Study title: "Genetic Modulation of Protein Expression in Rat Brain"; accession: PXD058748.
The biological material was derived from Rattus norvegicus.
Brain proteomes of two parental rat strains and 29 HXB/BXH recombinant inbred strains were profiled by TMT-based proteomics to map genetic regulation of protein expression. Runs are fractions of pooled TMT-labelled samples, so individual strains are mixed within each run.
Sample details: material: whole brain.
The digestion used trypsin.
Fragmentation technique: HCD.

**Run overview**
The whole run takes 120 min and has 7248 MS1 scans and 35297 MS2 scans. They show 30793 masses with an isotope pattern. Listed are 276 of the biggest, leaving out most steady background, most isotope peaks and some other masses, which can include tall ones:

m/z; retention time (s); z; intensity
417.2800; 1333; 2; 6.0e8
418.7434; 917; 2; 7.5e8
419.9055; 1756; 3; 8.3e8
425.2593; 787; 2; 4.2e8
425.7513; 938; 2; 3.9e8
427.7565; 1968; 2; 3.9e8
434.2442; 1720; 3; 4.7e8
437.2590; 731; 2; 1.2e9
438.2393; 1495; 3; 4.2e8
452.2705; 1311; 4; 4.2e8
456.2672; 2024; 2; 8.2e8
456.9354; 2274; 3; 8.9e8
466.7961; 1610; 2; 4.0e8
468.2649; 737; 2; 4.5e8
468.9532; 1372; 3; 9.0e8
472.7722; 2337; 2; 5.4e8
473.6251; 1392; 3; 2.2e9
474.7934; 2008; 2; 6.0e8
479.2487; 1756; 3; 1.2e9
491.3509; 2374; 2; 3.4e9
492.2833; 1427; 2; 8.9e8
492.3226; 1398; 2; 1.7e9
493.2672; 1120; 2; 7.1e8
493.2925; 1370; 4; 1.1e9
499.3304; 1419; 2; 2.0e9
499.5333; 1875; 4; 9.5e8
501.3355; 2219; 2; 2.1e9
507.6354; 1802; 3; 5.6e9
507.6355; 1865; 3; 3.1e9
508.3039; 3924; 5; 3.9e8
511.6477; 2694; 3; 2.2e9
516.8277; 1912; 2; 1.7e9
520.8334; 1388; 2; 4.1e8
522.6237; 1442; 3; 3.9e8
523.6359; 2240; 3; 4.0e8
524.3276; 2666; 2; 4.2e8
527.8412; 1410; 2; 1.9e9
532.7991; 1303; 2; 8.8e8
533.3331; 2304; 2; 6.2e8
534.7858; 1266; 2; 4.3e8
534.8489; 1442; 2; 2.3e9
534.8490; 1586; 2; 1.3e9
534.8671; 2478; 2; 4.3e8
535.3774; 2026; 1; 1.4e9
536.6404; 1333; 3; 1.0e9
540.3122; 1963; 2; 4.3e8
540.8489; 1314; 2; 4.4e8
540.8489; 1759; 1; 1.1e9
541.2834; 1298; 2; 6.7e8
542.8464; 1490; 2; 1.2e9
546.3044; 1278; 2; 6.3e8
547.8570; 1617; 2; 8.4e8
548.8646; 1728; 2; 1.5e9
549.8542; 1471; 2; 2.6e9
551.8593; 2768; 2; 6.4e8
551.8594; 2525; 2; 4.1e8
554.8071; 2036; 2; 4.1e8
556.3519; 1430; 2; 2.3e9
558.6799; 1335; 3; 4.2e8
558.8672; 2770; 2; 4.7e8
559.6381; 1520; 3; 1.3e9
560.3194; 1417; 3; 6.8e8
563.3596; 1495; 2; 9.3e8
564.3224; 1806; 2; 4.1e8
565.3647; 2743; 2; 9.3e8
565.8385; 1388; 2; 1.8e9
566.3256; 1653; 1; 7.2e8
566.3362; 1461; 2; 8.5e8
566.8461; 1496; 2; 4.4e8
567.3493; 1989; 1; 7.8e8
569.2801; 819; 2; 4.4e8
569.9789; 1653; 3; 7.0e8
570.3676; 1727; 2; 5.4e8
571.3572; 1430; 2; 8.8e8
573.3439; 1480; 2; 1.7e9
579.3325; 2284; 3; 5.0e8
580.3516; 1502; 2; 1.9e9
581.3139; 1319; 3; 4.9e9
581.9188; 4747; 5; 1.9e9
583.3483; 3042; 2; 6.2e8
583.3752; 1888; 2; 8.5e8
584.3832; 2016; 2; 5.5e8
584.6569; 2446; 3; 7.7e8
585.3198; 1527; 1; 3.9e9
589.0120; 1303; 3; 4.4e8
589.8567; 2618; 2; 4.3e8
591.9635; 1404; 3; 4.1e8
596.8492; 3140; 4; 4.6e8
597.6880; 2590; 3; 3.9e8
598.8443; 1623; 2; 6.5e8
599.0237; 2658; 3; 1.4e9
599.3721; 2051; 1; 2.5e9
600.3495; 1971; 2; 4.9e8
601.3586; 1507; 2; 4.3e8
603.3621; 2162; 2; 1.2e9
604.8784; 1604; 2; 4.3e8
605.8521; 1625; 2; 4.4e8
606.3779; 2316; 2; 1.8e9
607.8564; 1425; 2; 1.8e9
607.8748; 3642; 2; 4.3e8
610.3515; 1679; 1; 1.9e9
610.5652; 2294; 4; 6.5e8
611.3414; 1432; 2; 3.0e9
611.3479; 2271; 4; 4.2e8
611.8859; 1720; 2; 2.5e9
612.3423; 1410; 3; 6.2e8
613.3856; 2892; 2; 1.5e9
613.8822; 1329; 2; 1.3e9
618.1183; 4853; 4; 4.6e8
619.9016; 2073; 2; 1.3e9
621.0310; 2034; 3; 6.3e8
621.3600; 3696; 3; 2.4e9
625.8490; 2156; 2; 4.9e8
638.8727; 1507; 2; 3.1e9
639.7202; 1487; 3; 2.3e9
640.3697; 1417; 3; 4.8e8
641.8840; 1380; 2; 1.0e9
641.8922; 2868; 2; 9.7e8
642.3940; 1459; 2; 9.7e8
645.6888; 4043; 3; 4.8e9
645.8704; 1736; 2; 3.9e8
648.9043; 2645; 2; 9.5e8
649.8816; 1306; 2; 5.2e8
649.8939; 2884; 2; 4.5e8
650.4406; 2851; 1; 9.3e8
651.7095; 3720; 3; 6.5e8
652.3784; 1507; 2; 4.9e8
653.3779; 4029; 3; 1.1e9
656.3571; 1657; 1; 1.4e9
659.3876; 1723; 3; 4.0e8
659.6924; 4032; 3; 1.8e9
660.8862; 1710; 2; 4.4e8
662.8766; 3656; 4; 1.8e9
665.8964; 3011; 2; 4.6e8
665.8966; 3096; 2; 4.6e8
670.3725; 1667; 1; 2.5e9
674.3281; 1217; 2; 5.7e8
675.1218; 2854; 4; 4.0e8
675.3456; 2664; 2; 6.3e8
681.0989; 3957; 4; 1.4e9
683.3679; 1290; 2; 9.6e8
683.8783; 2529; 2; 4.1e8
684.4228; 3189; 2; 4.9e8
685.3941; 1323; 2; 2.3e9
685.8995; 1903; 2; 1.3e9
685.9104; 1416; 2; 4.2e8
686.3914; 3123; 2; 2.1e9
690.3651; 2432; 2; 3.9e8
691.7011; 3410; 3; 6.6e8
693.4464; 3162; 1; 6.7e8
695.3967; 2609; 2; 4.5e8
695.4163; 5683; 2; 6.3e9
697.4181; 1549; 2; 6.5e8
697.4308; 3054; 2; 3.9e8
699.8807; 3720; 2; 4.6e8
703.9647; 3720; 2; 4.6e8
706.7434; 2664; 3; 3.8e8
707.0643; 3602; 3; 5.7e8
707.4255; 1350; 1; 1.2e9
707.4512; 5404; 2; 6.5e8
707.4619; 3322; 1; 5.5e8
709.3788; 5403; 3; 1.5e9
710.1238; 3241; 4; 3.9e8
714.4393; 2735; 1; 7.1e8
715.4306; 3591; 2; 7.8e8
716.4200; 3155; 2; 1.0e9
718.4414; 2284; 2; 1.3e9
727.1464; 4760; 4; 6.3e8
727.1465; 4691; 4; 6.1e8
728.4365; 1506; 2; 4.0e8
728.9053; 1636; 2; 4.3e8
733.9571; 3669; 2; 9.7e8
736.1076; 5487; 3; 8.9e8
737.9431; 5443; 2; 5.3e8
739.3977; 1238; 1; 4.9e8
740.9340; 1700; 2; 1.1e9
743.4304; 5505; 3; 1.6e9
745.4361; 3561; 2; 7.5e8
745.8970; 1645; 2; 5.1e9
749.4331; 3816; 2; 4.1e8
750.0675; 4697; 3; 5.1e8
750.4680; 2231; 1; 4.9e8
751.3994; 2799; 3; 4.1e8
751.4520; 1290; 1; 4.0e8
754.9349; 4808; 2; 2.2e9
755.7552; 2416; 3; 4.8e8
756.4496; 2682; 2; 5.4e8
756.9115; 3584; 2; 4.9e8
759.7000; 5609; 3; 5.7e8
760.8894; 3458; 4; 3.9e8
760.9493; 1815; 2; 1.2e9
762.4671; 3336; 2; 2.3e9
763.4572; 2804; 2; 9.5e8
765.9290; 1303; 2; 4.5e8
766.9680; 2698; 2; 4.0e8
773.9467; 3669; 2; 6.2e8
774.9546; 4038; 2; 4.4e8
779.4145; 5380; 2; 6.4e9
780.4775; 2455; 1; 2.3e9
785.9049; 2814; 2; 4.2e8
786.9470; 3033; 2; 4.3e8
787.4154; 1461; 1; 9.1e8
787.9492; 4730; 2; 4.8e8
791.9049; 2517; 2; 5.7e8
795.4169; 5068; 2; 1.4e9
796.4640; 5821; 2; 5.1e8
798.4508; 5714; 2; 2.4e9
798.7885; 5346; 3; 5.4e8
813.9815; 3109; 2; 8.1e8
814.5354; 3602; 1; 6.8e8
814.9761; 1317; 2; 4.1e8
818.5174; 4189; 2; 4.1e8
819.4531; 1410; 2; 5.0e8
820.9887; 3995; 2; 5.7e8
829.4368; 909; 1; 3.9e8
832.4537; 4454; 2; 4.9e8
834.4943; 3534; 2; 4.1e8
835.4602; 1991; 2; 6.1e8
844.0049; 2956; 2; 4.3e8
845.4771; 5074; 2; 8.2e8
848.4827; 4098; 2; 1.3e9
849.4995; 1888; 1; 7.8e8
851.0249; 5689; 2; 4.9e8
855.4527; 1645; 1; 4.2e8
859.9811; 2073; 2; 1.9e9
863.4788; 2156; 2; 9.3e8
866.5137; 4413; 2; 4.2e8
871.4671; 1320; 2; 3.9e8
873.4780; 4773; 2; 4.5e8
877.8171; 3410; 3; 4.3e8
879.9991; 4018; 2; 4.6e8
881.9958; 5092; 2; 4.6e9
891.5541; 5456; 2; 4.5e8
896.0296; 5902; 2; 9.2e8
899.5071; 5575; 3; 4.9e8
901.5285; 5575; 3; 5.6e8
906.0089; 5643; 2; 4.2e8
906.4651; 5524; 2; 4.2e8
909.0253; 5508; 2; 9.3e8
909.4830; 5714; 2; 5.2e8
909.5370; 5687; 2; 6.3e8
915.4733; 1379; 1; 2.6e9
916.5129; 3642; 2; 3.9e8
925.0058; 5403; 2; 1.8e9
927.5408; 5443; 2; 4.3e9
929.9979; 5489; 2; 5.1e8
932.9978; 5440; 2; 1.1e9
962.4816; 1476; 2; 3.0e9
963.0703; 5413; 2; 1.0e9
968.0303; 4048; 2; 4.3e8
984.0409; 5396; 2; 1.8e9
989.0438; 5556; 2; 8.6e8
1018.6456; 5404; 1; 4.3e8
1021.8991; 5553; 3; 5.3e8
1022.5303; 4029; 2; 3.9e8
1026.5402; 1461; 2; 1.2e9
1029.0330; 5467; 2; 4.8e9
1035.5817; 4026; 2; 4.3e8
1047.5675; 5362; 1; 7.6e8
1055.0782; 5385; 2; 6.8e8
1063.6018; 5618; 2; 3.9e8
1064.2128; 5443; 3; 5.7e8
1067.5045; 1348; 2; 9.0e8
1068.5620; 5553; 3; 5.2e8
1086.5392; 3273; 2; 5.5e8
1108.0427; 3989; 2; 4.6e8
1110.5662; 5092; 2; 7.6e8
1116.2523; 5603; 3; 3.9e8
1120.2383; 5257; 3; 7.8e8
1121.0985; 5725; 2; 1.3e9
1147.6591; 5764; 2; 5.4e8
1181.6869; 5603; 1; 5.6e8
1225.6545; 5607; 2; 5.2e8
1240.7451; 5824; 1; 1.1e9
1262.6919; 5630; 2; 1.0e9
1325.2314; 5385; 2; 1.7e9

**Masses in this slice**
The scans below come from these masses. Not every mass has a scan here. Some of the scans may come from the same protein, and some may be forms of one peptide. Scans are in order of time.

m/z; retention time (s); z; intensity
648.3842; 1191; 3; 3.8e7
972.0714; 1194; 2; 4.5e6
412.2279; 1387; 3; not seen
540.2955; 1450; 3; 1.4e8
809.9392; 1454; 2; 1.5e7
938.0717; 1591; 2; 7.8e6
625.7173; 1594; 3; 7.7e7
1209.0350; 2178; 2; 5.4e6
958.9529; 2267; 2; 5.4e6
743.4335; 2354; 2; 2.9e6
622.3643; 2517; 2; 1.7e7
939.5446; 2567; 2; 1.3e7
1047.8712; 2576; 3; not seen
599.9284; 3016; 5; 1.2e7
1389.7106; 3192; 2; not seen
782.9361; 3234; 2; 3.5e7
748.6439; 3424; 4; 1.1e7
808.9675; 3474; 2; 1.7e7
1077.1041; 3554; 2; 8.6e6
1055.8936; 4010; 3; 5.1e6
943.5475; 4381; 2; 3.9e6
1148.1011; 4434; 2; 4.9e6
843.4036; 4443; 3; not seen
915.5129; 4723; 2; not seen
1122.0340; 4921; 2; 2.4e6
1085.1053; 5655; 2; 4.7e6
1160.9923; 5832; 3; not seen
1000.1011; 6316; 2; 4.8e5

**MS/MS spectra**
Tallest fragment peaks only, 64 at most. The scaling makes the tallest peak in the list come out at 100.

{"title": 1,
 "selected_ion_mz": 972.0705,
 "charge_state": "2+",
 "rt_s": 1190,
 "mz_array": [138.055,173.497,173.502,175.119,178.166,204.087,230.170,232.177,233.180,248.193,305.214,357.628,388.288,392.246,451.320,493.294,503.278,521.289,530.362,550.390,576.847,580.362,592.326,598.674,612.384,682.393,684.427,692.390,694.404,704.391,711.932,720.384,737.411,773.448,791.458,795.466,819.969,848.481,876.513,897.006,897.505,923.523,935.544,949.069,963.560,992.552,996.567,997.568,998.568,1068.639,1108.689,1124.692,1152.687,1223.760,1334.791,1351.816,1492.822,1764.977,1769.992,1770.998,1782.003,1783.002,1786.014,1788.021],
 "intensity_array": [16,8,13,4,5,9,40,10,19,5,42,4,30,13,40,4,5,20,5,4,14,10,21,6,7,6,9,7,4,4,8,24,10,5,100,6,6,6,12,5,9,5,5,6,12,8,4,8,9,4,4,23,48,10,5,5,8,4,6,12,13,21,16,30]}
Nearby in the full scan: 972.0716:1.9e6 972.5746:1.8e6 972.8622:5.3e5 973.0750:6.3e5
Putative peptide: [TMTpro]-SEAQK[TMTpro]PNEK[TMTpro] (near certain, 99%)
Fragment ions: 791.458: y4, 1152.687: b5, 305.214: tag ion, 451.320: y1, 720.384: b4, 1124.692: a5, 592.326: b3, 521.289: b2, 576.847: b5(2+), 392.246: b1, 963.560: precursor-NH3(2+), 1223.760: y5, 580.362: y2, 711.932: y7(2+), 1492.822: b8, 612.384: y5(2+), 692.390: a4, 682.393: b7(2+), 1334.791: y6-NH3, 530.362: int(K[TMTpro]P), 1351.816: y6, 773.448: y4-H2O, 503.278: b2-H2O, 493.294: a2, 694.404: y3

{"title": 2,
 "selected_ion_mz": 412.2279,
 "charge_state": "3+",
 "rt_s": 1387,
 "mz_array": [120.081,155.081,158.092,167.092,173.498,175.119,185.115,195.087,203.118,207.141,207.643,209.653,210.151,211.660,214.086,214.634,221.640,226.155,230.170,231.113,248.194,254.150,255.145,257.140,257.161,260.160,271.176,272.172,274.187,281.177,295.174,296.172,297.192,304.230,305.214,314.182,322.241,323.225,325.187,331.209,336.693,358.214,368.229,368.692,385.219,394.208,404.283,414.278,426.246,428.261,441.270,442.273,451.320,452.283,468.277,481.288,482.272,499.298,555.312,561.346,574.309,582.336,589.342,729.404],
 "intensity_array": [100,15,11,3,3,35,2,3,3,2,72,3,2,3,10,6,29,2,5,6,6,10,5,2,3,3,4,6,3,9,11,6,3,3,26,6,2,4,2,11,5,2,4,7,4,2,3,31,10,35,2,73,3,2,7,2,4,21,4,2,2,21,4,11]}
Putative peptide: [TMTpro]-HFM[Oxidation]APGVR (near certain, 99%)
Fragment ions: 120.081: imm(F), 442.273: b1, 175.119: y1, 428.261: y4, 414.278: a1, 221.640: b1(2+), 305.214: tag ion, 499.298: y5, 582.336: y6-CH4SO, 155.081: int(PG), 729.404: y7-CH4SO, 331.209: y3, 158.092: y1-NH3, 295.174: b2(2+), 254.150: int(PGV), 368.692: b3(2+), 214.634: y4(2+), 314.182: y3-NH3, 589.342: b2, 482.272: y5-NH3, 257.161: y2-NH3, 274.187: y2, 561.346: a2, 325.187: int(APGV)

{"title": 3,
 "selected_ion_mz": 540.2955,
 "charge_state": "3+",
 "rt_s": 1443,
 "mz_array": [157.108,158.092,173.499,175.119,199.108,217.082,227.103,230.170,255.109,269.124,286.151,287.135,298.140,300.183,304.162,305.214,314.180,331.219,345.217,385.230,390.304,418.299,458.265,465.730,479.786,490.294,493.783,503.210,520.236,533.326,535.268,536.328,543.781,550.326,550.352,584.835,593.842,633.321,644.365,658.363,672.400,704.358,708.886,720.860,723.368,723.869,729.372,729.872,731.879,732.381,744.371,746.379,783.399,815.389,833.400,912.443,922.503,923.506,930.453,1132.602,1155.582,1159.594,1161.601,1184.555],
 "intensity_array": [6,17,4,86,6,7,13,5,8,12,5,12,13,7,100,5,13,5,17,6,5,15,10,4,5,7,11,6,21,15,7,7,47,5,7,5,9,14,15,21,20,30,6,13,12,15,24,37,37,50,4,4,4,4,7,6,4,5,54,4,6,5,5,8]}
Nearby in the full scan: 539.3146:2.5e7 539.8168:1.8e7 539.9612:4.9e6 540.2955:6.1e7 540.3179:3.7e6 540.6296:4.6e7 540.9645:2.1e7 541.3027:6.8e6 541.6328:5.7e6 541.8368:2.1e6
Putative peptide: [TMTpro]-IDRPEAISEER (near certain, 99%)
Fragment ions: 304.162: y2, 175.119: y1, 930.453: y8, 543.781: y9(2+), 704.358: y6, 520.236: y4, 658.363: b9(2+), 672.400: b3-NH3, 158.092: y1-NH3, 345.217: b3(2+), 533.326: b2, 418.299: b1, 633.321: y5, 227.103: int(PE), 298.140: int(PEA), 287.135: y2-NH3, 493.783: b6(2+), 458.265: b5(2+), 593.842: b8(2+), 1184.555: y10-NH3, 833.400: y7, 535.268: y9-NH3(2+), 217.082: int(SE), 157.108: y1-H2O, 912.443: y8-H2O, 199.108: int(PE-CO), 385.230: b4-NH3(2+), 503.210: y4-NH3, 390.304: a1, 286.151: y2-H2O, 305.214: tag ion, 550.326: b7(2+), 584.835: b8-H2O(2+), 815.389: y7-H2O, 465.730: y8(2+)

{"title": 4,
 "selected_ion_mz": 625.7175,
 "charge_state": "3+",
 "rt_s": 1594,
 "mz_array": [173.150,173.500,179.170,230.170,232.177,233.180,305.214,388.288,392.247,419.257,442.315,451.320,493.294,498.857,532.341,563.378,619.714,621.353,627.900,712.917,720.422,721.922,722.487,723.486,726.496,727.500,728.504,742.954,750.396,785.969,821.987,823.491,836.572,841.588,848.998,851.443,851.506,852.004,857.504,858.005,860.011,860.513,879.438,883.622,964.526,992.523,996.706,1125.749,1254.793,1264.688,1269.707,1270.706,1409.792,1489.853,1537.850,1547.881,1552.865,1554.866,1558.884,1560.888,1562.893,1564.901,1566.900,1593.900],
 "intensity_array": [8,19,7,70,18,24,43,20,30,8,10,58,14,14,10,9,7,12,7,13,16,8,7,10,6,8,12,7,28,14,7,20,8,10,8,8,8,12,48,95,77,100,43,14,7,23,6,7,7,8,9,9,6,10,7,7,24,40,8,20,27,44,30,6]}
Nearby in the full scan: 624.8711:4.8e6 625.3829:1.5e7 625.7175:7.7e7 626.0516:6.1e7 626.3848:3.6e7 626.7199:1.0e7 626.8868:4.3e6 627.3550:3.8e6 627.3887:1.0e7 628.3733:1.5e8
Putative peptide: [TMTpro]-STAGEEIK[TMTpro]K[TMTpro] (near certain, 99%)
Fragment ions: 451.320: y1, 879.438: b6, 305.214: tag ion, 392.247: b1, 750.396: b5, 992.523: b7, 498.857: y3(2+), 493.294: b2, 883.622: y2, 712.917: b8(2+), 621.353: b4, 442.315: y2(2+), 563.378: y4(2+), 851.443: a6, 619.714: precursor-H2O(3+), 627.900: y5(2+), 964.526: a7, 1254.793: y5, 1125.749: y4, 996.706: y3

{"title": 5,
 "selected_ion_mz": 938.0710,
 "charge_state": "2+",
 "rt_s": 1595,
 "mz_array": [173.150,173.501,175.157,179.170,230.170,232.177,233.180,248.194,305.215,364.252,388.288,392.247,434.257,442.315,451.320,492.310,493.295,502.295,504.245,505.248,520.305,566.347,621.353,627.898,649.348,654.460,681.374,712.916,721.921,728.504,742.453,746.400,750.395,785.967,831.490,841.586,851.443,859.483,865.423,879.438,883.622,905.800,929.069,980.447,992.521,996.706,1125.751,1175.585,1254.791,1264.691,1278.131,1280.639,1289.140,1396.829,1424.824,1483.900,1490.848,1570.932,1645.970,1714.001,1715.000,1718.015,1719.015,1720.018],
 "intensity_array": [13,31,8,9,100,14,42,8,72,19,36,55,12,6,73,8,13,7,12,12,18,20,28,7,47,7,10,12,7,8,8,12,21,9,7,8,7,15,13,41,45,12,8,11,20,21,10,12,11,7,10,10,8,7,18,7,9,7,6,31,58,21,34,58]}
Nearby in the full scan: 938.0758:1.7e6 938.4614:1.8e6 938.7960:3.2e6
Same neutral mass as scan 4, at another charge and at about the same time. The peaks in common include that scan's b7, b8(2+), y1, y2, y3, y4, y5 and y5(2+).
Putative peptide: [TMTpro]-STAGEEIK[TMTpro]K[TMTpro] (near certain, 99%)
Fragment ions: 451.320: y1, 305.215: tag ion, 392.247: b1, 883.622: y2, 879.438: b6, 621.353: b4, 750.395: b5, 996.706: y3, 992.521: b7, 364.252: a1, 1424.824: b8, 493.295: b2, 712.916: b8(2+), 1254.791: y5, 1125.751: y4, 742.453: y8(2+), 929.069: precursor-H2O(2+), 851.443: a6, 1483.900: y8, 1396.829: a8, 627.898: y5(2+)

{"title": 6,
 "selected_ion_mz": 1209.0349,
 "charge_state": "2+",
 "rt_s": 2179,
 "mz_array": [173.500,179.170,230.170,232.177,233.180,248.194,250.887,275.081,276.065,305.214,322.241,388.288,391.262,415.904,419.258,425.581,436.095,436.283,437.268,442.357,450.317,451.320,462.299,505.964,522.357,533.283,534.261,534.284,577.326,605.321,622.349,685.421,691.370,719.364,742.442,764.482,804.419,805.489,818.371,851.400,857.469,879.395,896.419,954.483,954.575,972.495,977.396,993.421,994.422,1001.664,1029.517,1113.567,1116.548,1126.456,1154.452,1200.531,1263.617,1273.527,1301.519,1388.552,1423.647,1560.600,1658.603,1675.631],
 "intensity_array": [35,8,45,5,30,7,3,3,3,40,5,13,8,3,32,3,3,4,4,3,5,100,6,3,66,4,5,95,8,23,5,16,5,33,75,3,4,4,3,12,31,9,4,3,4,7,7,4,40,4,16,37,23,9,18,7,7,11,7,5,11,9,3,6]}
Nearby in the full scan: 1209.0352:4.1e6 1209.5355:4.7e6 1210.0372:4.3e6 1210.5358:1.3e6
Putative peptide: [TMTpro]-NDANC[Carbamidomethyl]DC[Carbamidomethyl]FSGDDGYAK[TMTpro] (near certain, 99%)
Fragment ions: 451.320: y1, 534.284: b2, 742.442: y4, 522.357: y2, 994.422: b6, 305.214: tag ion, 719.364: b4, 419.258: b1, 857.469: y5, 605.321: b3, 1116.548: y8, 1154.452: b7, 1029.517: y7, 685.421: y3, 851.400: a5, 1273.527: a8, 1423.647: y10, 879.395: b5, 1560.600: b11, 1126.456: a7, 391.262: a1, 577.326: a3, 1200.531: precursor-NH3(2+), 1263.617: y9, 1301.519: b8, 977.396: b6-NH3, 972.495: y6, 1675.631: b12, 691.370: a4, 1388.552: b9, 436.095: int(C[Carbamidomethyl]DC[Carbamidomethyl]), 1658.603: b12-NH3, 276.065: int(C[Carbamidomethyl]D), 954.483: y6-H2O, 275.081: int(NC[Carbamidomethyl])

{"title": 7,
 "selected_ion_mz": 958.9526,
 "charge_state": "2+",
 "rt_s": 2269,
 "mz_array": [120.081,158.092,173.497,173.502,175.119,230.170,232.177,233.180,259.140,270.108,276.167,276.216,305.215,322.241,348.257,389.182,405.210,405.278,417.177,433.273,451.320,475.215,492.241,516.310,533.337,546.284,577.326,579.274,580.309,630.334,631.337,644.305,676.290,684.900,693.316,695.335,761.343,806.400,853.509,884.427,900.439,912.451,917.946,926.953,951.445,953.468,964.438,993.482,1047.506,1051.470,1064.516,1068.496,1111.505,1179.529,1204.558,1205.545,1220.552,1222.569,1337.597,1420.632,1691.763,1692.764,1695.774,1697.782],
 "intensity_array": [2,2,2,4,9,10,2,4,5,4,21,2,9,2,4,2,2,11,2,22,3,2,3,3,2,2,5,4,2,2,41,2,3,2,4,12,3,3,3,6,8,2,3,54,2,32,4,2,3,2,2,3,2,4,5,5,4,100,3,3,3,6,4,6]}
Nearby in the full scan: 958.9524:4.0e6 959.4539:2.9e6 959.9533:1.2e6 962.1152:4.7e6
Putative peptide: [TMTpro]-QM[Oxidation]DPGDFINSSETR (near certain, 99%)
Fragment ions: 1222.569: y11, 926.953: precursor-CH4SO(2+), 631.337: b3-CH4SO, 953.468: y8, 433.273: b1, 276.167: y2, 695.335: b3, 405.278: a1, 175.119: y1, 305.215: tag ion, 900.439: b6-CH4SO, 1204.558: y11-H2O, 1205.545: y11-NH3, 259.140: y2-NH3, 693.316: y6, 579.274: y5, 270.108: int(DPG), 964.438: b6, 516.310: b2-CH4SO, 492.241: y4, 676.290: y6-NH3, 806.400: y7, 1420.632: y13-CH4SO, 1068.496: y9, 1047.506: b7-CH4SO, 1337.597: y12, 158.092: y1-NH3, 417.177: int(PGDF), 1111.505: b7, 120.081: imm(F), 580.309: b2, 1051.470: y9-NH3, 475.215: y4-NH3, 644.305: int(PGDFIN), 405.210: y3

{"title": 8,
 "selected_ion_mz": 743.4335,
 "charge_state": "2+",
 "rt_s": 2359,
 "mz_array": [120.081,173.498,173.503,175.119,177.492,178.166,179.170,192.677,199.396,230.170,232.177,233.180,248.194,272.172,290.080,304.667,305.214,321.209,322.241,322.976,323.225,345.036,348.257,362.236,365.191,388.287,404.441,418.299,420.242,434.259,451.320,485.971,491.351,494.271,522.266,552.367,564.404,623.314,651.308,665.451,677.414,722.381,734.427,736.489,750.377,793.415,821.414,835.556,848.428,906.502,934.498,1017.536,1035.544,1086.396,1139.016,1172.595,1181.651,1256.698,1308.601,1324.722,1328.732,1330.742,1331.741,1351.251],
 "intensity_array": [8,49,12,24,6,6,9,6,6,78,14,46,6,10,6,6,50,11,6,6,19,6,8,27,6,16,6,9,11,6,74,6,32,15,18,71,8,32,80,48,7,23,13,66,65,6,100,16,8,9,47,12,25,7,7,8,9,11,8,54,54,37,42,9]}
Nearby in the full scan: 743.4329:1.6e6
Putative peptide: [TMTpro]-GC[Carbamidomethyl]EVALTK[TMTpro] (near certain, 99%)
Fragment ions: 821.414: b5, 651.308: b3, 451.320: y1, 552.367: y2, 736.489: y4, 750.377: b4, 305.214: tag ion, 665.451: y3, 934.498: b6, 623.314: a3, 362.236: b1, 1035.544: b7, 722.381: a4, 522.266: b2, 835.556: y5, 494.271: a2, 734.427: precursor-H2O(2+), 1017.536: b7-H2O, 906.502: a6, 290.080: int(C[Carbamidomethyl]E), 793.415: a5

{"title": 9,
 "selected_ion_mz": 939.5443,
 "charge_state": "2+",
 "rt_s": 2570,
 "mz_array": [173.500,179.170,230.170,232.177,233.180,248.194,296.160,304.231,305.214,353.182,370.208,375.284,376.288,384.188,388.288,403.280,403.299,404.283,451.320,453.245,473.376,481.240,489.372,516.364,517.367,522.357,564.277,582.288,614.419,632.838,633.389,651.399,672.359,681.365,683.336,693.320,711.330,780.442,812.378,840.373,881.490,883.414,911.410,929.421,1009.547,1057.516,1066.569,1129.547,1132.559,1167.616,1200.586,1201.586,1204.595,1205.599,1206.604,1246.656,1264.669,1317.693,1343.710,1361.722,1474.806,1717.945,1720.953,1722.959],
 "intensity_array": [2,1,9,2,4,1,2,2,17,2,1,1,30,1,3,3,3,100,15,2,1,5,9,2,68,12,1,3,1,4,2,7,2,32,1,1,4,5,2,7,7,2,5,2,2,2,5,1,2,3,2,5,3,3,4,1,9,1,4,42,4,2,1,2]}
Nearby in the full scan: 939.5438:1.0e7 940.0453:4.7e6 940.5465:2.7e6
Putative peptide: [TMTpro]-VIPPTGQTEEAK[TMTpro] (near certain, 99%)
Fragment ions: 404.283: b1, 517.367: b2, 1361.722: y10, 681.365: y10(2+), 376.288: a1, 305.214: tag ion, 451.320: y1, 522.357: y2, 1264.669: y9, 489.372: a2, 651.399: y3, 881.490: y5, 1066.569: y7, 481.240: int(PPTGQ), 780.442: y4, 1343.710: y10-H2O, 1474.806: y11, 632.838: y9(2+), 1167.616: y8, 582.288: int(PPTGQT), 672.359: y10-H2O(2+), 296.160: int(PPT), 1009.547: y6, 353.182: int(PPTG), 633.389: y3-H2O, 614.419: b3, 384.188: int(PTGQ), 1246.656: y9-H2O

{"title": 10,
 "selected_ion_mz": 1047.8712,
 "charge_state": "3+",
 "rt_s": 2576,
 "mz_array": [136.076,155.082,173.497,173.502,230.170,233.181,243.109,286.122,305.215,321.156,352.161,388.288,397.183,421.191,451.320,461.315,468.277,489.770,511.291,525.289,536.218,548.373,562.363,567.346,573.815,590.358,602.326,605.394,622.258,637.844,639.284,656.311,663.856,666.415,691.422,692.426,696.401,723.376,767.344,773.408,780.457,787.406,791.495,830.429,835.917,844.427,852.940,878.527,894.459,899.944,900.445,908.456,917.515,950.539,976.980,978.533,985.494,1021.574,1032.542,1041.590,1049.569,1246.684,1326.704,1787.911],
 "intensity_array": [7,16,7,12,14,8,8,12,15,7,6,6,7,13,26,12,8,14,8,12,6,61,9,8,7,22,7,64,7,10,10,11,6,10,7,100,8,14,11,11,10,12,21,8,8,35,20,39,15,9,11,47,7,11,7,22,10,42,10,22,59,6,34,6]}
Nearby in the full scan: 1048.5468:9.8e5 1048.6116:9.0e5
Putative peptide: [TMTpro]-REPGYAAPGAGNQNQPGMYSVSGPK[TMTpro] (near certain, 99%)
Fragment ions: 692.426: y4, 605.394: y3, 548.373: y2, 1049.569: b7, 908.456: b15(2+), 1021.574: a7, 878.527: y6, 844.427: b14(2+), 1326.704: y10, 451.320: y1, 978.533: b6, 1041.590: y7, 590.358: b2, 791.495: y5, 155.082: int(PG), 305.215: tag ion, 489.770: b6(2+), 723.376: b12(2+), 787.406: b13(2+), 525.289: b7(2+), 461.315: b1, 286.122: int(PGM), 900.445: b15-NH3(2+)+i, 950.539: a6, 1032.542: b7-NH3, 985.494: b17(2+), 637.844: b10(2+), 562.363: a2, 899.944: b15-NH3(2+), 835.917: b14-NH3(2+), 243.109: int(NQ), 602.326: b9(2+), 976.980: b17-NH3(2+), 397.183: int(NQPG), 573.815: b8(2+), 136.076: imm(Y), 536.218: int(PGMYS), 663.856: y10(2+)

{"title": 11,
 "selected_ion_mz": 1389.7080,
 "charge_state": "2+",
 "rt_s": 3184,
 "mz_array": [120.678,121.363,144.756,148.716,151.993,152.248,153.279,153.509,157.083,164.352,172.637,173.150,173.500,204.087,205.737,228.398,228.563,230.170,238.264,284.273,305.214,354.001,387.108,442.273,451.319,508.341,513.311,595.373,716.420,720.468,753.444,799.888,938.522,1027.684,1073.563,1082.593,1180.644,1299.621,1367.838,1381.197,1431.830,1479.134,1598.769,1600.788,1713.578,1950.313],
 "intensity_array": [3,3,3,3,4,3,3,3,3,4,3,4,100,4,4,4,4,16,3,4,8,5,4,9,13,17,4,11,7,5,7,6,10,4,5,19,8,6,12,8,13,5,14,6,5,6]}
Putative peptide: [TMTpro]-HAEQERDELADEIANSASGK[TMTpro] (very likely, 90%)
Fragment ions: 508.341: y2, 1598.769: b11, 451.319: y1, 595.373: y3, 938.522: y7, 442.273: b1, 305.214: tag ion, 1381.197: precursor-NH3(2+), 1180.644: y9, 753.444: y5, 799.888: b11(2+), 1299.621: b8, 513.311: b2

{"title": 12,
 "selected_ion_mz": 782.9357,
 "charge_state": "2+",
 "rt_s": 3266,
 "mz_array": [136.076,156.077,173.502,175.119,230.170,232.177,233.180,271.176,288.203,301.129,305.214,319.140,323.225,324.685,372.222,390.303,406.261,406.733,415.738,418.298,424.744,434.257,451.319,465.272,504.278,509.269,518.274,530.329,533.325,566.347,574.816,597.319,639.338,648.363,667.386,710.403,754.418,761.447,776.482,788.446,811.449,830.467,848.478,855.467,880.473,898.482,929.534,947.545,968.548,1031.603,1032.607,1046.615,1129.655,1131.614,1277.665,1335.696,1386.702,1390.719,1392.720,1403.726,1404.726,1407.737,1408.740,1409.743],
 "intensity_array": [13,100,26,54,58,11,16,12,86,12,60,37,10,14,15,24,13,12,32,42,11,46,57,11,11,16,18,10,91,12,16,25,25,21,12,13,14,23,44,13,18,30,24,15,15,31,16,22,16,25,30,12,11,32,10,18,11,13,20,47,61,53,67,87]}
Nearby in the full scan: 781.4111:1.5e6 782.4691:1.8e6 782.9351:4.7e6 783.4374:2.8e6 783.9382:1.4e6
Putative peptide: [TMTpro]-EYLTSHLEIR (near certain, 99%)
Fragment ions: 288.203: y2, 305.214: tag ion, 175.119: y1, 434.257: b1, 1131.614: y9, 898.482: b5, 597.319: b2, 639.338: b8(2+), 811.449: b4, 518.274: b6(2+), 509.269: b6-H2O(2+), 574.816: b7(2+), 968.548: y8, 880.473: b5-H2O, 855.467: y7, 754.418: y6, 406.261: a1, 710.403: b3, 136.076: imm(Y), 271.176: y2-NH3, 667.386: y5, 530.329: y4, 1277.665: b8

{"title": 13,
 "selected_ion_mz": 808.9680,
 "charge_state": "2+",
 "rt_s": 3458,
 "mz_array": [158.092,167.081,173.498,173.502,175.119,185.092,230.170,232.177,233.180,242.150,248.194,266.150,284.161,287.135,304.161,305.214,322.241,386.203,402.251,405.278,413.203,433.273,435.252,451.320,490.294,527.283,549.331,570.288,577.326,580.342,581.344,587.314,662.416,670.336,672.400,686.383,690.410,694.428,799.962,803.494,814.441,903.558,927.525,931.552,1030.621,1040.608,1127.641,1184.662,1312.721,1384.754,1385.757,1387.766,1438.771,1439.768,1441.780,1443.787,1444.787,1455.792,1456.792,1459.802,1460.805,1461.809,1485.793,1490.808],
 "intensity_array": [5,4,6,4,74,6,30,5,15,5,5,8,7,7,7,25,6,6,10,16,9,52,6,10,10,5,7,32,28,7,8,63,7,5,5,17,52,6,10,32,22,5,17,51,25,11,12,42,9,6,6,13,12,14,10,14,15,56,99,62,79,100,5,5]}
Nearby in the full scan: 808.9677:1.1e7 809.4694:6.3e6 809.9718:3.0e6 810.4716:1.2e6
Putative peptide: [TMTpro]-QGSLIQVPSVER (near certain, 99%)
Fragment ions: 175.119: y1, 587.314: y5, 690.410: b4, 433.273: b1, 931.552: b6, 1184.662: y11, 570.288: y5-NH3, 803.494: b5, 577.326: b3, 305.214: tag ion, 1030.621: b7, 814.441: y7, 686.383: y6, 927.525: y8, 405.278: a1, 1127.641: y10, 1040.608: y9, 490.294: b2, 799.962: precursor-H2O(2+), 413.203: int(PSVE), 266.150: int(VPS-H2O), 284.161: int(VPS), 287.135: y2-NH3, 549.331: a3, 662.416: a4, 304.161: y2, 185.092: int(PS), 386.203: y3-NH3, 672.400: b4-H2O, 158.092: y1-NH3, 242.150: int(IQ), 903.558: a6, 167.081: int(PS-H2O)

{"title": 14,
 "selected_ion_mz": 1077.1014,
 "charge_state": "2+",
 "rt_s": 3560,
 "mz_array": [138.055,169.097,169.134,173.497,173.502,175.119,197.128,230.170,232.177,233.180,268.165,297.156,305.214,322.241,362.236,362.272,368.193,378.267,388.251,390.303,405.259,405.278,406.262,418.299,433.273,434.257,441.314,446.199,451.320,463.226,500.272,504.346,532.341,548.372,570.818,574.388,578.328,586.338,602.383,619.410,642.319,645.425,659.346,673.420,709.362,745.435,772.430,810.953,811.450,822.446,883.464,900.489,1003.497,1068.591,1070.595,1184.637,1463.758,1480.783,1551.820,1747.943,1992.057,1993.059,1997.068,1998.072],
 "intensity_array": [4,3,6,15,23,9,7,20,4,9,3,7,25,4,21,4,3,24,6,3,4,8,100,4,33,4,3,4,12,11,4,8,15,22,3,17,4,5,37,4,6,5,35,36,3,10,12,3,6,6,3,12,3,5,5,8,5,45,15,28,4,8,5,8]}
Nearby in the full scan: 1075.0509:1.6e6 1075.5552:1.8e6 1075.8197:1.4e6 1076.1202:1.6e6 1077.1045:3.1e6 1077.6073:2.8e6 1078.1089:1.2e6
Putative peptide: [TMTpro]-TPVAPAQNGIQLPVSNSR (near certain, 99%)
Fragment ions: 406.262: b1, 1480.783: y14, 602.383: b3, 673.420: b4, 659.346: y6, 1747.943: y17, 305.214: tag ion, 378.267: a1, 574.388: a3, 1551.820: y15, 900.489: y8, 772.430: y7, 463.226: y4, 175.119: y1, 1184.637: y11, 197.128: int(PV), 297.156: int(PAQ), 642.319: y6-NH3, 169.134: int(PV-CO), 1070.595: y10, 645.425: a4, 1068.591: precursor-NH3(2+), 1463.758: y14-NH3, 446.199: y4-NH3, 169.097: int(AP), 268.165: int(PVA), 883.464: y8-NH3, 368.193: int(APAQ)

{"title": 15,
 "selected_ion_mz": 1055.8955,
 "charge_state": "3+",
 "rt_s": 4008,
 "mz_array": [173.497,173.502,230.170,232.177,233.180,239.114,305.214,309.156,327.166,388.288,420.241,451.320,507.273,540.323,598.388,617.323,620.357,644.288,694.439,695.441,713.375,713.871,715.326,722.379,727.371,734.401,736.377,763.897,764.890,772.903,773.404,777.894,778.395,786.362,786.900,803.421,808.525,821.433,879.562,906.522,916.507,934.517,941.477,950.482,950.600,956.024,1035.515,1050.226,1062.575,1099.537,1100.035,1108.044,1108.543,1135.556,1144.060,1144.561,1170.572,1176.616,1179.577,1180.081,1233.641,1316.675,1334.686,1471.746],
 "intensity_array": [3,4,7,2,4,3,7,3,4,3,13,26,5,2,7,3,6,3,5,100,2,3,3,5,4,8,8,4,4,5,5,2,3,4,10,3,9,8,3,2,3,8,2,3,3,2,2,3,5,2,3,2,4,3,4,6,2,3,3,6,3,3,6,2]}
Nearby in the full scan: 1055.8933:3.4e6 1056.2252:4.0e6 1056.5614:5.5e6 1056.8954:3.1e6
Putative peptide: [TMTpro]-DSINSLQNGTHTPTQSTEAAIPFK[TMTpro] (near certain, 99%)
Fragment ions: 695.441: y3, 451.320: y1, 420.241: b1, 786.900: b12(2+), 808.525: y4, 821.433: b5, 734.401: b4, 736.377: b11(2+), 934.517: b6, 305.214: tag ion, 598.388: y2, 620.357: b3, 1144.561: b19(2+)+i, 1180.081: b20(2+)+i, 1334.686: b10, 507.273: b2, 1062.575: b7, 1108.543: b18(2+), 327.166: int(PTQ), 727.371: b11-H2O(2+), 1144.060: b19(2+), 950.600: y6, 1179.577: b20(2+), 803.421: b5-H2O, 1050.226: precursor-NH3(3+), 879.562: y5, 239.114: int(TH), 778.395: b12-NH3(2+), 1100.035: b18-NH3(2+), 1135.556: b19-NH3(2+), 1316.675: b10-H2O, 309.156: int(PTQ-H2O), 1176.616: b8, 1233.641: b9, 644.288: int(PTQSTE), 540.323: y7(2+), 777.894: b12-H2O(2+), 1170.572: b20-H2O(2+), 906.522: a6, 1471.746: b11, 1035.515: b17-NH3(2+), 1099.537: b18-H2O(2+)

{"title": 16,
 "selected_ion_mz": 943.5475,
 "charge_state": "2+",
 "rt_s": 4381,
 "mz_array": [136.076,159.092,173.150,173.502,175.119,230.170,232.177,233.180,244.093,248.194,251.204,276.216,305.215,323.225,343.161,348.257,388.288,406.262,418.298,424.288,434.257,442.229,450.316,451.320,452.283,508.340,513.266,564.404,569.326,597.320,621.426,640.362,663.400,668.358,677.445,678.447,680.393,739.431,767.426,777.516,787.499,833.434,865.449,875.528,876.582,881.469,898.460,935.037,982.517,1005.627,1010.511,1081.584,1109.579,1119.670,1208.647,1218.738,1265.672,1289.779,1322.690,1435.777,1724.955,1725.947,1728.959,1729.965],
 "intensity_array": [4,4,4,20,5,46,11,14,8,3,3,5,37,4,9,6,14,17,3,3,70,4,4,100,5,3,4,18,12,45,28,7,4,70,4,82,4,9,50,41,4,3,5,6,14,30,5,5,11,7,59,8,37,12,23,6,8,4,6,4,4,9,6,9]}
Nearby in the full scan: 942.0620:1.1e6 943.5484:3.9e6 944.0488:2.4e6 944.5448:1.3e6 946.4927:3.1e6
Putative peptide: [TMTpro]-EYAVNEVVGGIK[TMTpro] (near certain, 99%)
Fragment ions: 451.320: y1, 678.447: y4, 434.257: b1, 668.358: b3, 1010.511: b6, 767.426: b4, 597.320: b2, 777.516: y5, 305.215: tag ion, 1109.579: b7, 881.469: b5, 621.426: y3, 1208.647: b8, 564.404: y2, 406.262: a1, 876.582: y6, 1119.670: y8, 569.326: a2, 982.517: a6, 739.431: a4, 343.161: int(VNE), 1265.672: b9, 1081.584: a7, 244.093: int(NE), 1005.627: y7, 640.362: a3, 1322.690: b10, 1218.738: y9, 935.037: precursor-NH3(2+), 1289.779: y10, 442.229: int(VNEV), 1435.777: b11, 136.076: imm(Y)

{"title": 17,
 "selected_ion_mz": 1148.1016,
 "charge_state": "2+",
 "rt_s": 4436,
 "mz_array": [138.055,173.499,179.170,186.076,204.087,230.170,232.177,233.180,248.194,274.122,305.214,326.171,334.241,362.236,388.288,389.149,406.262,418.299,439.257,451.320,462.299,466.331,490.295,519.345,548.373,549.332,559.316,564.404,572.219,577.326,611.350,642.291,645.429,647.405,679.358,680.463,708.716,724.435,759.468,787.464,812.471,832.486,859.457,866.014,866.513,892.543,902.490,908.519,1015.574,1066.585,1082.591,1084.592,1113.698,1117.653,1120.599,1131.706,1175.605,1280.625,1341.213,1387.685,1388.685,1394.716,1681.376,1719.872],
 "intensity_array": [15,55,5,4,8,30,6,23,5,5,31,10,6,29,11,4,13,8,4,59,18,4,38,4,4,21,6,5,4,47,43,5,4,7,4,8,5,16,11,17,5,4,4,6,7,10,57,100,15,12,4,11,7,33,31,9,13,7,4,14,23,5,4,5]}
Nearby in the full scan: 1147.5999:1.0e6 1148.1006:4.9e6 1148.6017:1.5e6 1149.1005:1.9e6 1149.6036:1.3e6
Putative peptide: [TMTpro]-GQSPLDLC[Carbamidomethyl]PDPSLC[Carbamidomethyl]K[TMTpro] (near certain, 99%)
Fragment ions: 908.519: y5, 451.320: y1, 902.490: b6, 577.326: b3, 611.350: y2, 490.295: b2, 305.214: tag ion, 1120.599: y7, 362.236: b1, 1388.685: b10+i, 549.332: a3, 462.299: a2, 787.464: b5, 724.435: y3, 1015.574: b7, 1387.685: b10, 1175.605: b8, 759.468: a5, 326.171: int(PLD), 1280.625: y8, 559.316: b3-H2O, 334.241: a1, 274.122: int(LC[Carbamidomethyl]), 439.257: int(PLDL), 389.149: int(DLC[Carbamidomethyl])

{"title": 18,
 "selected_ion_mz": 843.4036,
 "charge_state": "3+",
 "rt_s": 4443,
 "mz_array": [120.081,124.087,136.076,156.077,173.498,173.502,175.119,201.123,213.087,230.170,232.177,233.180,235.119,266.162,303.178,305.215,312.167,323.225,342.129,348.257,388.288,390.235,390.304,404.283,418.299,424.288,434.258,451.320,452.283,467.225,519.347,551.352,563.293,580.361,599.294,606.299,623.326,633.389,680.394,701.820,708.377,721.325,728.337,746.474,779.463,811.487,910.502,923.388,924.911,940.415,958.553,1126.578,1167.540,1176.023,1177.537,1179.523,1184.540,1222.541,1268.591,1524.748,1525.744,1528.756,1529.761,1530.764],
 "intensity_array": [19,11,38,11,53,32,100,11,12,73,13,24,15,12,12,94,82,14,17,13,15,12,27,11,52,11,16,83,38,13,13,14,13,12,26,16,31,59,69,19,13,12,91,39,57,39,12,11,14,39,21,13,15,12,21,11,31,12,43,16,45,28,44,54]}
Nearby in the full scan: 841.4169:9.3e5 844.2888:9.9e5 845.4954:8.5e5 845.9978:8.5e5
Putative peptide: [TMTpro]-FVEVMSEYNATQSDYRER (very likely, 90%)
Fragment ions: 175.119: y1, 305.215: tag ion, 312.167: y4(2+), 680.394: b3, 779.463: b4, 452.283: b1, 136.076: imm(Y), 623.326: y4, 701.820: y11(2+), 120.081: imm(F), 606.299: y4-NH3, 551.352: b2, 924.911: y15(2+), 1126.578: b7, 721.325: y5-NH3, 910.502: b5, 1222.541: y10-NH3, 424.288: a1

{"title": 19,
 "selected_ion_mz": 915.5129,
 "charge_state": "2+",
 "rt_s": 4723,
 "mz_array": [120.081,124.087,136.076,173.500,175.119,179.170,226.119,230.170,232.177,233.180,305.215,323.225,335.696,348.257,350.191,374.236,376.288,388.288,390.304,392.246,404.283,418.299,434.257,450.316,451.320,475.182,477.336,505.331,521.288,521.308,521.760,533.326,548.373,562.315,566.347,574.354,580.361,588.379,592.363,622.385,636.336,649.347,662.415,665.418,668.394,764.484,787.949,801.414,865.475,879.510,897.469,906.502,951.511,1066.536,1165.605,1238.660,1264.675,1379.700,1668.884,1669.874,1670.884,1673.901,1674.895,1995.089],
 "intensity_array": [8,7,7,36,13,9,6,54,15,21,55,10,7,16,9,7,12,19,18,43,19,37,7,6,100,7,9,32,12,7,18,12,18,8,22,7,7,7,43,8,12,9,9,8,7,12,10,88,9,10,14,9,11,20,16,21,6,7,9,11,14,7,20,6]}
Putative peptide: [TMTpro]-SLSPFDDVVDK[TMTpro] (near certain, 98%)
Fragment ions: 451.320: y1, 305.215: tag ion, 392.246: b1, 592.363: b3, 505.331: b2, 566.347: y2, 1238.660: y8, 1066.536: b7, 1165.605: b8, 764.484: y4, 951.511: b6, 879.510: y5, 906.502: precursor-H2O(2+), 477.336: a2, 665.418: y3, 120.081: imm(F), 475.182: int(PFDD), 1379.700: b10, 574.354: b3-H2O, 1264.675: b9

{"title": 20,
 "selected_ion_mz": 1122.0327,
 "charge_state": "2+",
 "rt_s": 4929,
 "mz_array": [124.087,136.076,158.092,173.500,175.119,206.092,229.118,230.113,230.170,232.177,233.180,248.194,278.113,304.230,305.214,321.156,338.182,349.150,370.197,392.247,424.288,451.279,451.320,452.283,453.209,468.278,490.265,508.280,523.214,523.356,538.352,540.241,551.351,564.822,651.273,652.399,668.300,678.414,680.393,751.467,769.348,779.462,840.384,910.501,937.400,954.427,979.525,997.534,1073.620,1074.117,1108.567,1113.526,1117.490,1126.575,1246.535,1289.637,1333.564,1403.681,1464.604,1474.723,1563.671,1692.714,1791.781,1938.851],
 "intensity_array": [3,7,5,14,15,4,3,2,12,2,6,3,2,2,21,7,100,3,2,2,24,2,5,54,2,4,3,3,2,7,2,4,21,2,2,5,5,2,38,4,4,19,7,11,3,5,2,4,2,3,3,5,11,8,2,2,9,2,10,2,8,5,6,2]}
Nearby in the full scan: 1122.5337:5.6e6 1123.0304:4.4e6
Against scan 18, this peptide measures about 285.14 Da lighter. Recurring here: that scan's b1, b2, b3, b4, b5, b7 and y1. Moved by the same mass: scan 18's y4 to 338.182 (y2 here).
Putative peptide: [TMTpro]-FVEVMSEYNATQSDYR (near certain, 99%)
Fragment ions: 338.182: y2, 452.283: b1, 680.393: b3, 424.288: a1, 551.351: b2, 305.214: tag ion, 779.462: b4, 175.119: y1, 1117.490: y9, 910.501: b5, 1464.604: y12, 1333.564: y11, 1126.575: b7, 1563.671: y13, 523.356: a2, 321.156: y2-NH3, 840.384: y7, 136.076: imm(Y), 1791.781: y15, 954.427: y8, 1692.714: y14, 158.092: y1-NH3, 668.300: y5, 652.399: a3, 1113.526: precursor-NH3(2+), 769.348: y6, 751.467: a4, 540.241: y4, 997.534: b6, 1108.567: b7-H2O, 937.400: y8-NH3, 349.150: int(YNA), 229.118: int(VE), 651.273: y5-NH3, 1403.681: b9, 979.525: b6-H2O, 278.113: int(YN), 1246.535: y10, 523.214: y4-NH3, 230.113: int(TQ), 1474.723: b10, 453.209: y3, 1289.637: b8

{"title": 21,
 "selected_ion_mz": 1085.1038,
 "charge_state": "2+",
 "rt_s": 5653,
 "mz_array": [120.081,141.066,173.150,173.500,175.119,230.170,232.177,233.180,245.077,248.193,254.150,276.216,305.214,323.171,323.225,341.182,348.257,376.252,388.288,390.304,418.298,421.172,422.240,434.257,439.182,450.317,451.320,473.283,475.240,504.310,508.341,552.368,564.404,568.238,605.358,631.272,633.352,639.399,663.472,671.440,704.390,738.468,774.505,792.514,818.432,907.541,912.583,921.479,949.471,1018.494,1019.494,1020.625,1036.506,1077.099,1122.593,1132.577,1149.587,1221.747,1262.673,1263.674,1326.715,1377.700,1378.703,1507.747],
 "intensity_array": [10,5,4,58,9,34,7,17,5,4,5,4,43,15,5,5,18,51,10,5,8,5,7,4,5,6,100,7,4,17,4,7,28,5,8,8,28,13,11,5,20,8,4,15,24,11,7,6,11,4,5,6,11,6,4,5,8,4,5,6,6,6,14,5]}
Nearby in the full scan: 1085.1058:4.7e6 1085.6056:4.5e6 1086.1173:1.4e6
Putative peptide: [TMTpro]-AQEANMSLLDEVLK[TMTpro] (near certain, 99%)
Fragment ions: 451.320: y1, 376.252: b1, 305.214: tag ion, 564.404: y2, 633.352: b3, 818.432: b5, 704.390: b4, 348.257: a1, 504.310: b2, 792.514: y4, 907.541: y5, 663.472: y3, 1036.506: b7, 949.471: b6, 1149.587: b8, 605.358: a3, 921.479: a6, 1020.625: y6, 1263.674: b9+i, 1377.700: b10, 1262.673: b9, 245.077: int(DE), 774.505: y4-H2O, 1018.494: b7-H2O

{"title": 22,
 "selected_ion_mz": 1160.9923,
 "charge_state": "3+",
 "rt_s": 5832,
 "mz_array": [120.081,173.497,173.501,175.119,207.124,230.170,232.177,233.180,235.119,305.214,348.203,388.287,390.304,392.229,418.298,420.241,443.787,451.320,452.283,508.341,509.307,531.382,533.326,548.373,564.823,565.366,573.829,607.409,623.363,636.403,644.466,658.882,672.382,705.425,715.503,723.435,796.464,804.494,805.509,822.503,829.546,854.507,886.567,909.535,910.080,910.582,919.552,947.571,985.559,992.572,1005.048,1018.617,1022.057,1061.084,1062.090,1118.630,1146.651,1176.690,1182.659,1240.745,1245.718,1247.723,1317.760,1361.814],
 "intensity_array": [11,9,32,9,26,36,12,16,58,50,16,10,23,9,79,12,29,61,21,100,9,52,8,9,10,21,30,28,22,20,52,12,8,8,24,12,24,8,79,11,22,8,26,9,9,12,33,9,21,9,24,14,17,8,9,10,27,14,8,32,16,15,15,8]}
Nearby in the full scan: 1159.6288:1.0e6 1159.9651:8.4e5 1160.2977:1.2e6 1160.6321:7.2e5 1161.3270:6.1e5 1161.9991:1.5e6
Putative peptide: [TMTpro]-LLLANGMEVALQSEPHLLAGTVNPTVGK[TMTpro] (near certain, 99%)
Fragment ions: 508.341: y2, 418.298: b1, 805.509: y5, 451.320: y1, 235.119: int(PH), 644.466: b3, 531.382: b2, 305.214: tag ion, 919.552: y6, 607.409: y3, 1146.651: b8, 886.567: b6, 207.124: int(PH-CO), 715.503: b4, 390.304: a1, 829.546: b5, 348.203: int(PHL), 1245.718: b9, 1247.723: y10, 1176.690: y9, 1018.617: y7, 1118.630: y19(2+), 854.507: y14(2+), 1061.084: b17(2+)

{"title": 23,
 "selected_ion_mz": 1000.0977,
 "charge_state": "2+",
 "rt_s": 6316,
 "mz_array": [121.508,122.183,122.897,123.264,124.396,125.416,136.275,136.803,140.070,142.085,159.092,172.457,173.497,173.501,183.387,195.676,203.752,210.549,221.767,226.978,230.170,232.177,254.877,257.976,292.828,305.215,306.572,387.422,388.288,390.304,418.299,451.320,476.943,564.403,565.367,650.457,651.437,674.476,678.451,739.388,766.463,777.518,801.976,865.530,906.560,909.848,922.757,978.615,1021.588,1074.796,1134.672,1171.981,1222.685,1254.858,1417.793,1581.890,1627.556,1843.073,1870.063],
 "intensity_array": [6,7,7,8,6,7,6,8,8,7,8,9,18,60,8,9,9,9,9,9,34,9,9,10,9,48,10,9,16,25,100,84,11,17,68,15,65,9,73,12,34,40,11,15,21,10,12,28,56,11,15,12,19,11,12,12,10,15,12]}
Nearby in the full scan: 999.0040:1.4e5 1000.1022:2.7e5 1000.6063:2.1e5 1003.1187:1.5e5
Putative peptide: [TMTpro]-LFLVEDLVDSLK[TMTpro] (near certain, 99%)
Fragment ions: 418.299: b1, 451.320: y1, 678.451: b3, 565.367: b2, 651.437: y3, 1021.588: b6, 305.215: tag ion, 777.518: b4, 766.463: y4, 978.615: y6, 390.304: a1, 906.560: b5, 1222.685: y8, 564.403: y2, 865.530: y5, 650.457: a3, 1134.672: b7, 1417.793: b10-H2O

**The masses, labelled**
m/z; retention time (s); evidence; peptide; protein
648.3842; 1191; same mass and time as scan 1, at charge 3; [TMTpro]-SEAQK[TMTpro]PNEK[TMTpro]; Hyou1
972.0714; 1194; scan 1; [TMTpro]-SEAQK[TMTpro]PNEK[TMTpro]; Hyou1
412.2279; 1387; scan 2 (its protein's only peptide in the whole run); [TMTpro]-HFM[Oxidation]APGVR; Acot1 (or a close relative) (rests on one peptide)
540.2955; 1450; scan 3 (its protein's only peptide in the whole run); [TMTpro]-IDRPEAISEER; Sar1b (rests on one peptide)
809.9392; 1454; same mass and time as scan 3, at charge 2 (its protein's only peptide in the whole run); [TMTpro]-IDRPEAISEER; Sar1b (rests on one peptide)
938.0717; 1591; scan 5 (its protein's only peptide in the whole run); [TMTpro]-STAGEEIK[TMTpro]K[TMTpro]; Sh3kbp1 (rests on one peptide)
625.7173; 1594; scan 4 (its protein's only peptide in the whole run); [TMTpro]-STAGEEIK[TMTpro]K[TMTpro]; Sh3kbp1 (rests on one peptide)
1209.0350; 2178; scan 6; [TMTpro]-NDANC[Carbamidomethyl]DC[Carbamidomethyl]FSGDDGYAK[TMTpro]; Tenm4
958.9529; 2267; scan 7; [TMTpro]-QM[Oxidation]DPGDFINSSETR; Clasp2
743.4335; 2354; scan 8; [TMTpro]-GC[Carbamidomethyl]EVALTK[TMTpro]; RCG20754, isoform CRA_a (A6JEB7)
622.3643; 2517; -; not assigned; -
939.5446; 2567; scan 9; [TMTpro]-VIPPTGQTEEAK[TMTpro]; Hyou1
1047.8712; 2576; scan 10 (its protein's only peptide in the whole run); [TMTpro]-REPGYAAPGAGNQNQPGMYSVSGPK[TMTpro]; Lpp (rests on one peptide)
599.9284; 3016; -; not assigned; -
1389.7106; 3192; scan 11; [TMTpro]-HAEQERDELADEIANSASGK[TMTpro]; Myh10
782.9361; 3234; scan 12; [TMTpro]-EYLTSHLEIR; Nckap1
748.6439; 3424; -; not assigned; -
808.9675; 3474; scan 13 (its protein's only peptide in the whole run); [TMTpro]-QGSLIQVPSVER; Rasgrf2 (rests on one peptide)
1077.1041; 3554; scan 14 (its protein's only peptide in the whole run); [TMTpro]-TPVAPAQNGIQLPVSNSR; Ttl (rests on one peptide)
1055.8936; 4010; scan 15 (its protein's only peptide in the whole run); [TMTpro]-DSINSLQNGTHTPTQSTEAAIPFK[TMTpro]; Mtpap (rests on one peptide)
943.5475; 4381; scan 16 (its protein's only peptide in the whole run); [TMTpro]-EYAVNEVVGGIK[TMTpro]; Morf4l2 (rests on one peptide)
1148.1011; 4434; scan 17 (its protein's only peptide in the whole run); [TMTpro]-GQSPLDLC[Carbamidomethyl]PDPSLC[Carbamidomethyl]K[TMTpro]; Mib1 (rests on one peptide)
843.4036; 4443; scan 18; [TMTpro]-FVEVMSEYNATQSDYRER; Stx1a
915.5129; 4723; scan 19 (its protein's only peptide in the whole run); [TMTpro]-SLSPFDDVVDK[TMTpro]; Rnf213 (rests on one peptide)
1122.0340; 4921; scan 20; [TMTpro]-FVEVMSEYNATQSDYR; Stx1a
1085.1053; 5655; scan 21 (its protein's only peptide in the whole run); [TMTpro]-AQEANMSLLDEVLK[TMTpro]; Aass (rests on one peptide)
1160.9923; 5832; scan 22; [TMTpro]-LLLANGMEVALQSEPHLLAGTVNPTVGK[TMTpro]; Tenm4
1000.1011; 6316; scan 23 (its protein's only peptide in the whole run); [TMTpro]-LFLVEDLVDSLK[TMTpro]; Rtn3 (rests on one peptide)

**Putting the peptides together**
- Scans 1 and 9: 2 peptides of Hypoxia up-regulated protein 1 (Hyou1, Q63617). These scans cover residues 661-669 and 941-952 of its 999 residues.
- Scans 6 and 22: 2 peptides of Teneurin transmembrane protein 4 (Tenm4, A0ABK0LJN5). These scans cover residues 1612-1627 and 1865-1892 of its 2864 residues.
- Scans 18 and 20: 2 peptides of Syntaxin-1A (Stx1a, P32851). These scans cover residues 127-144 of its 288 residues.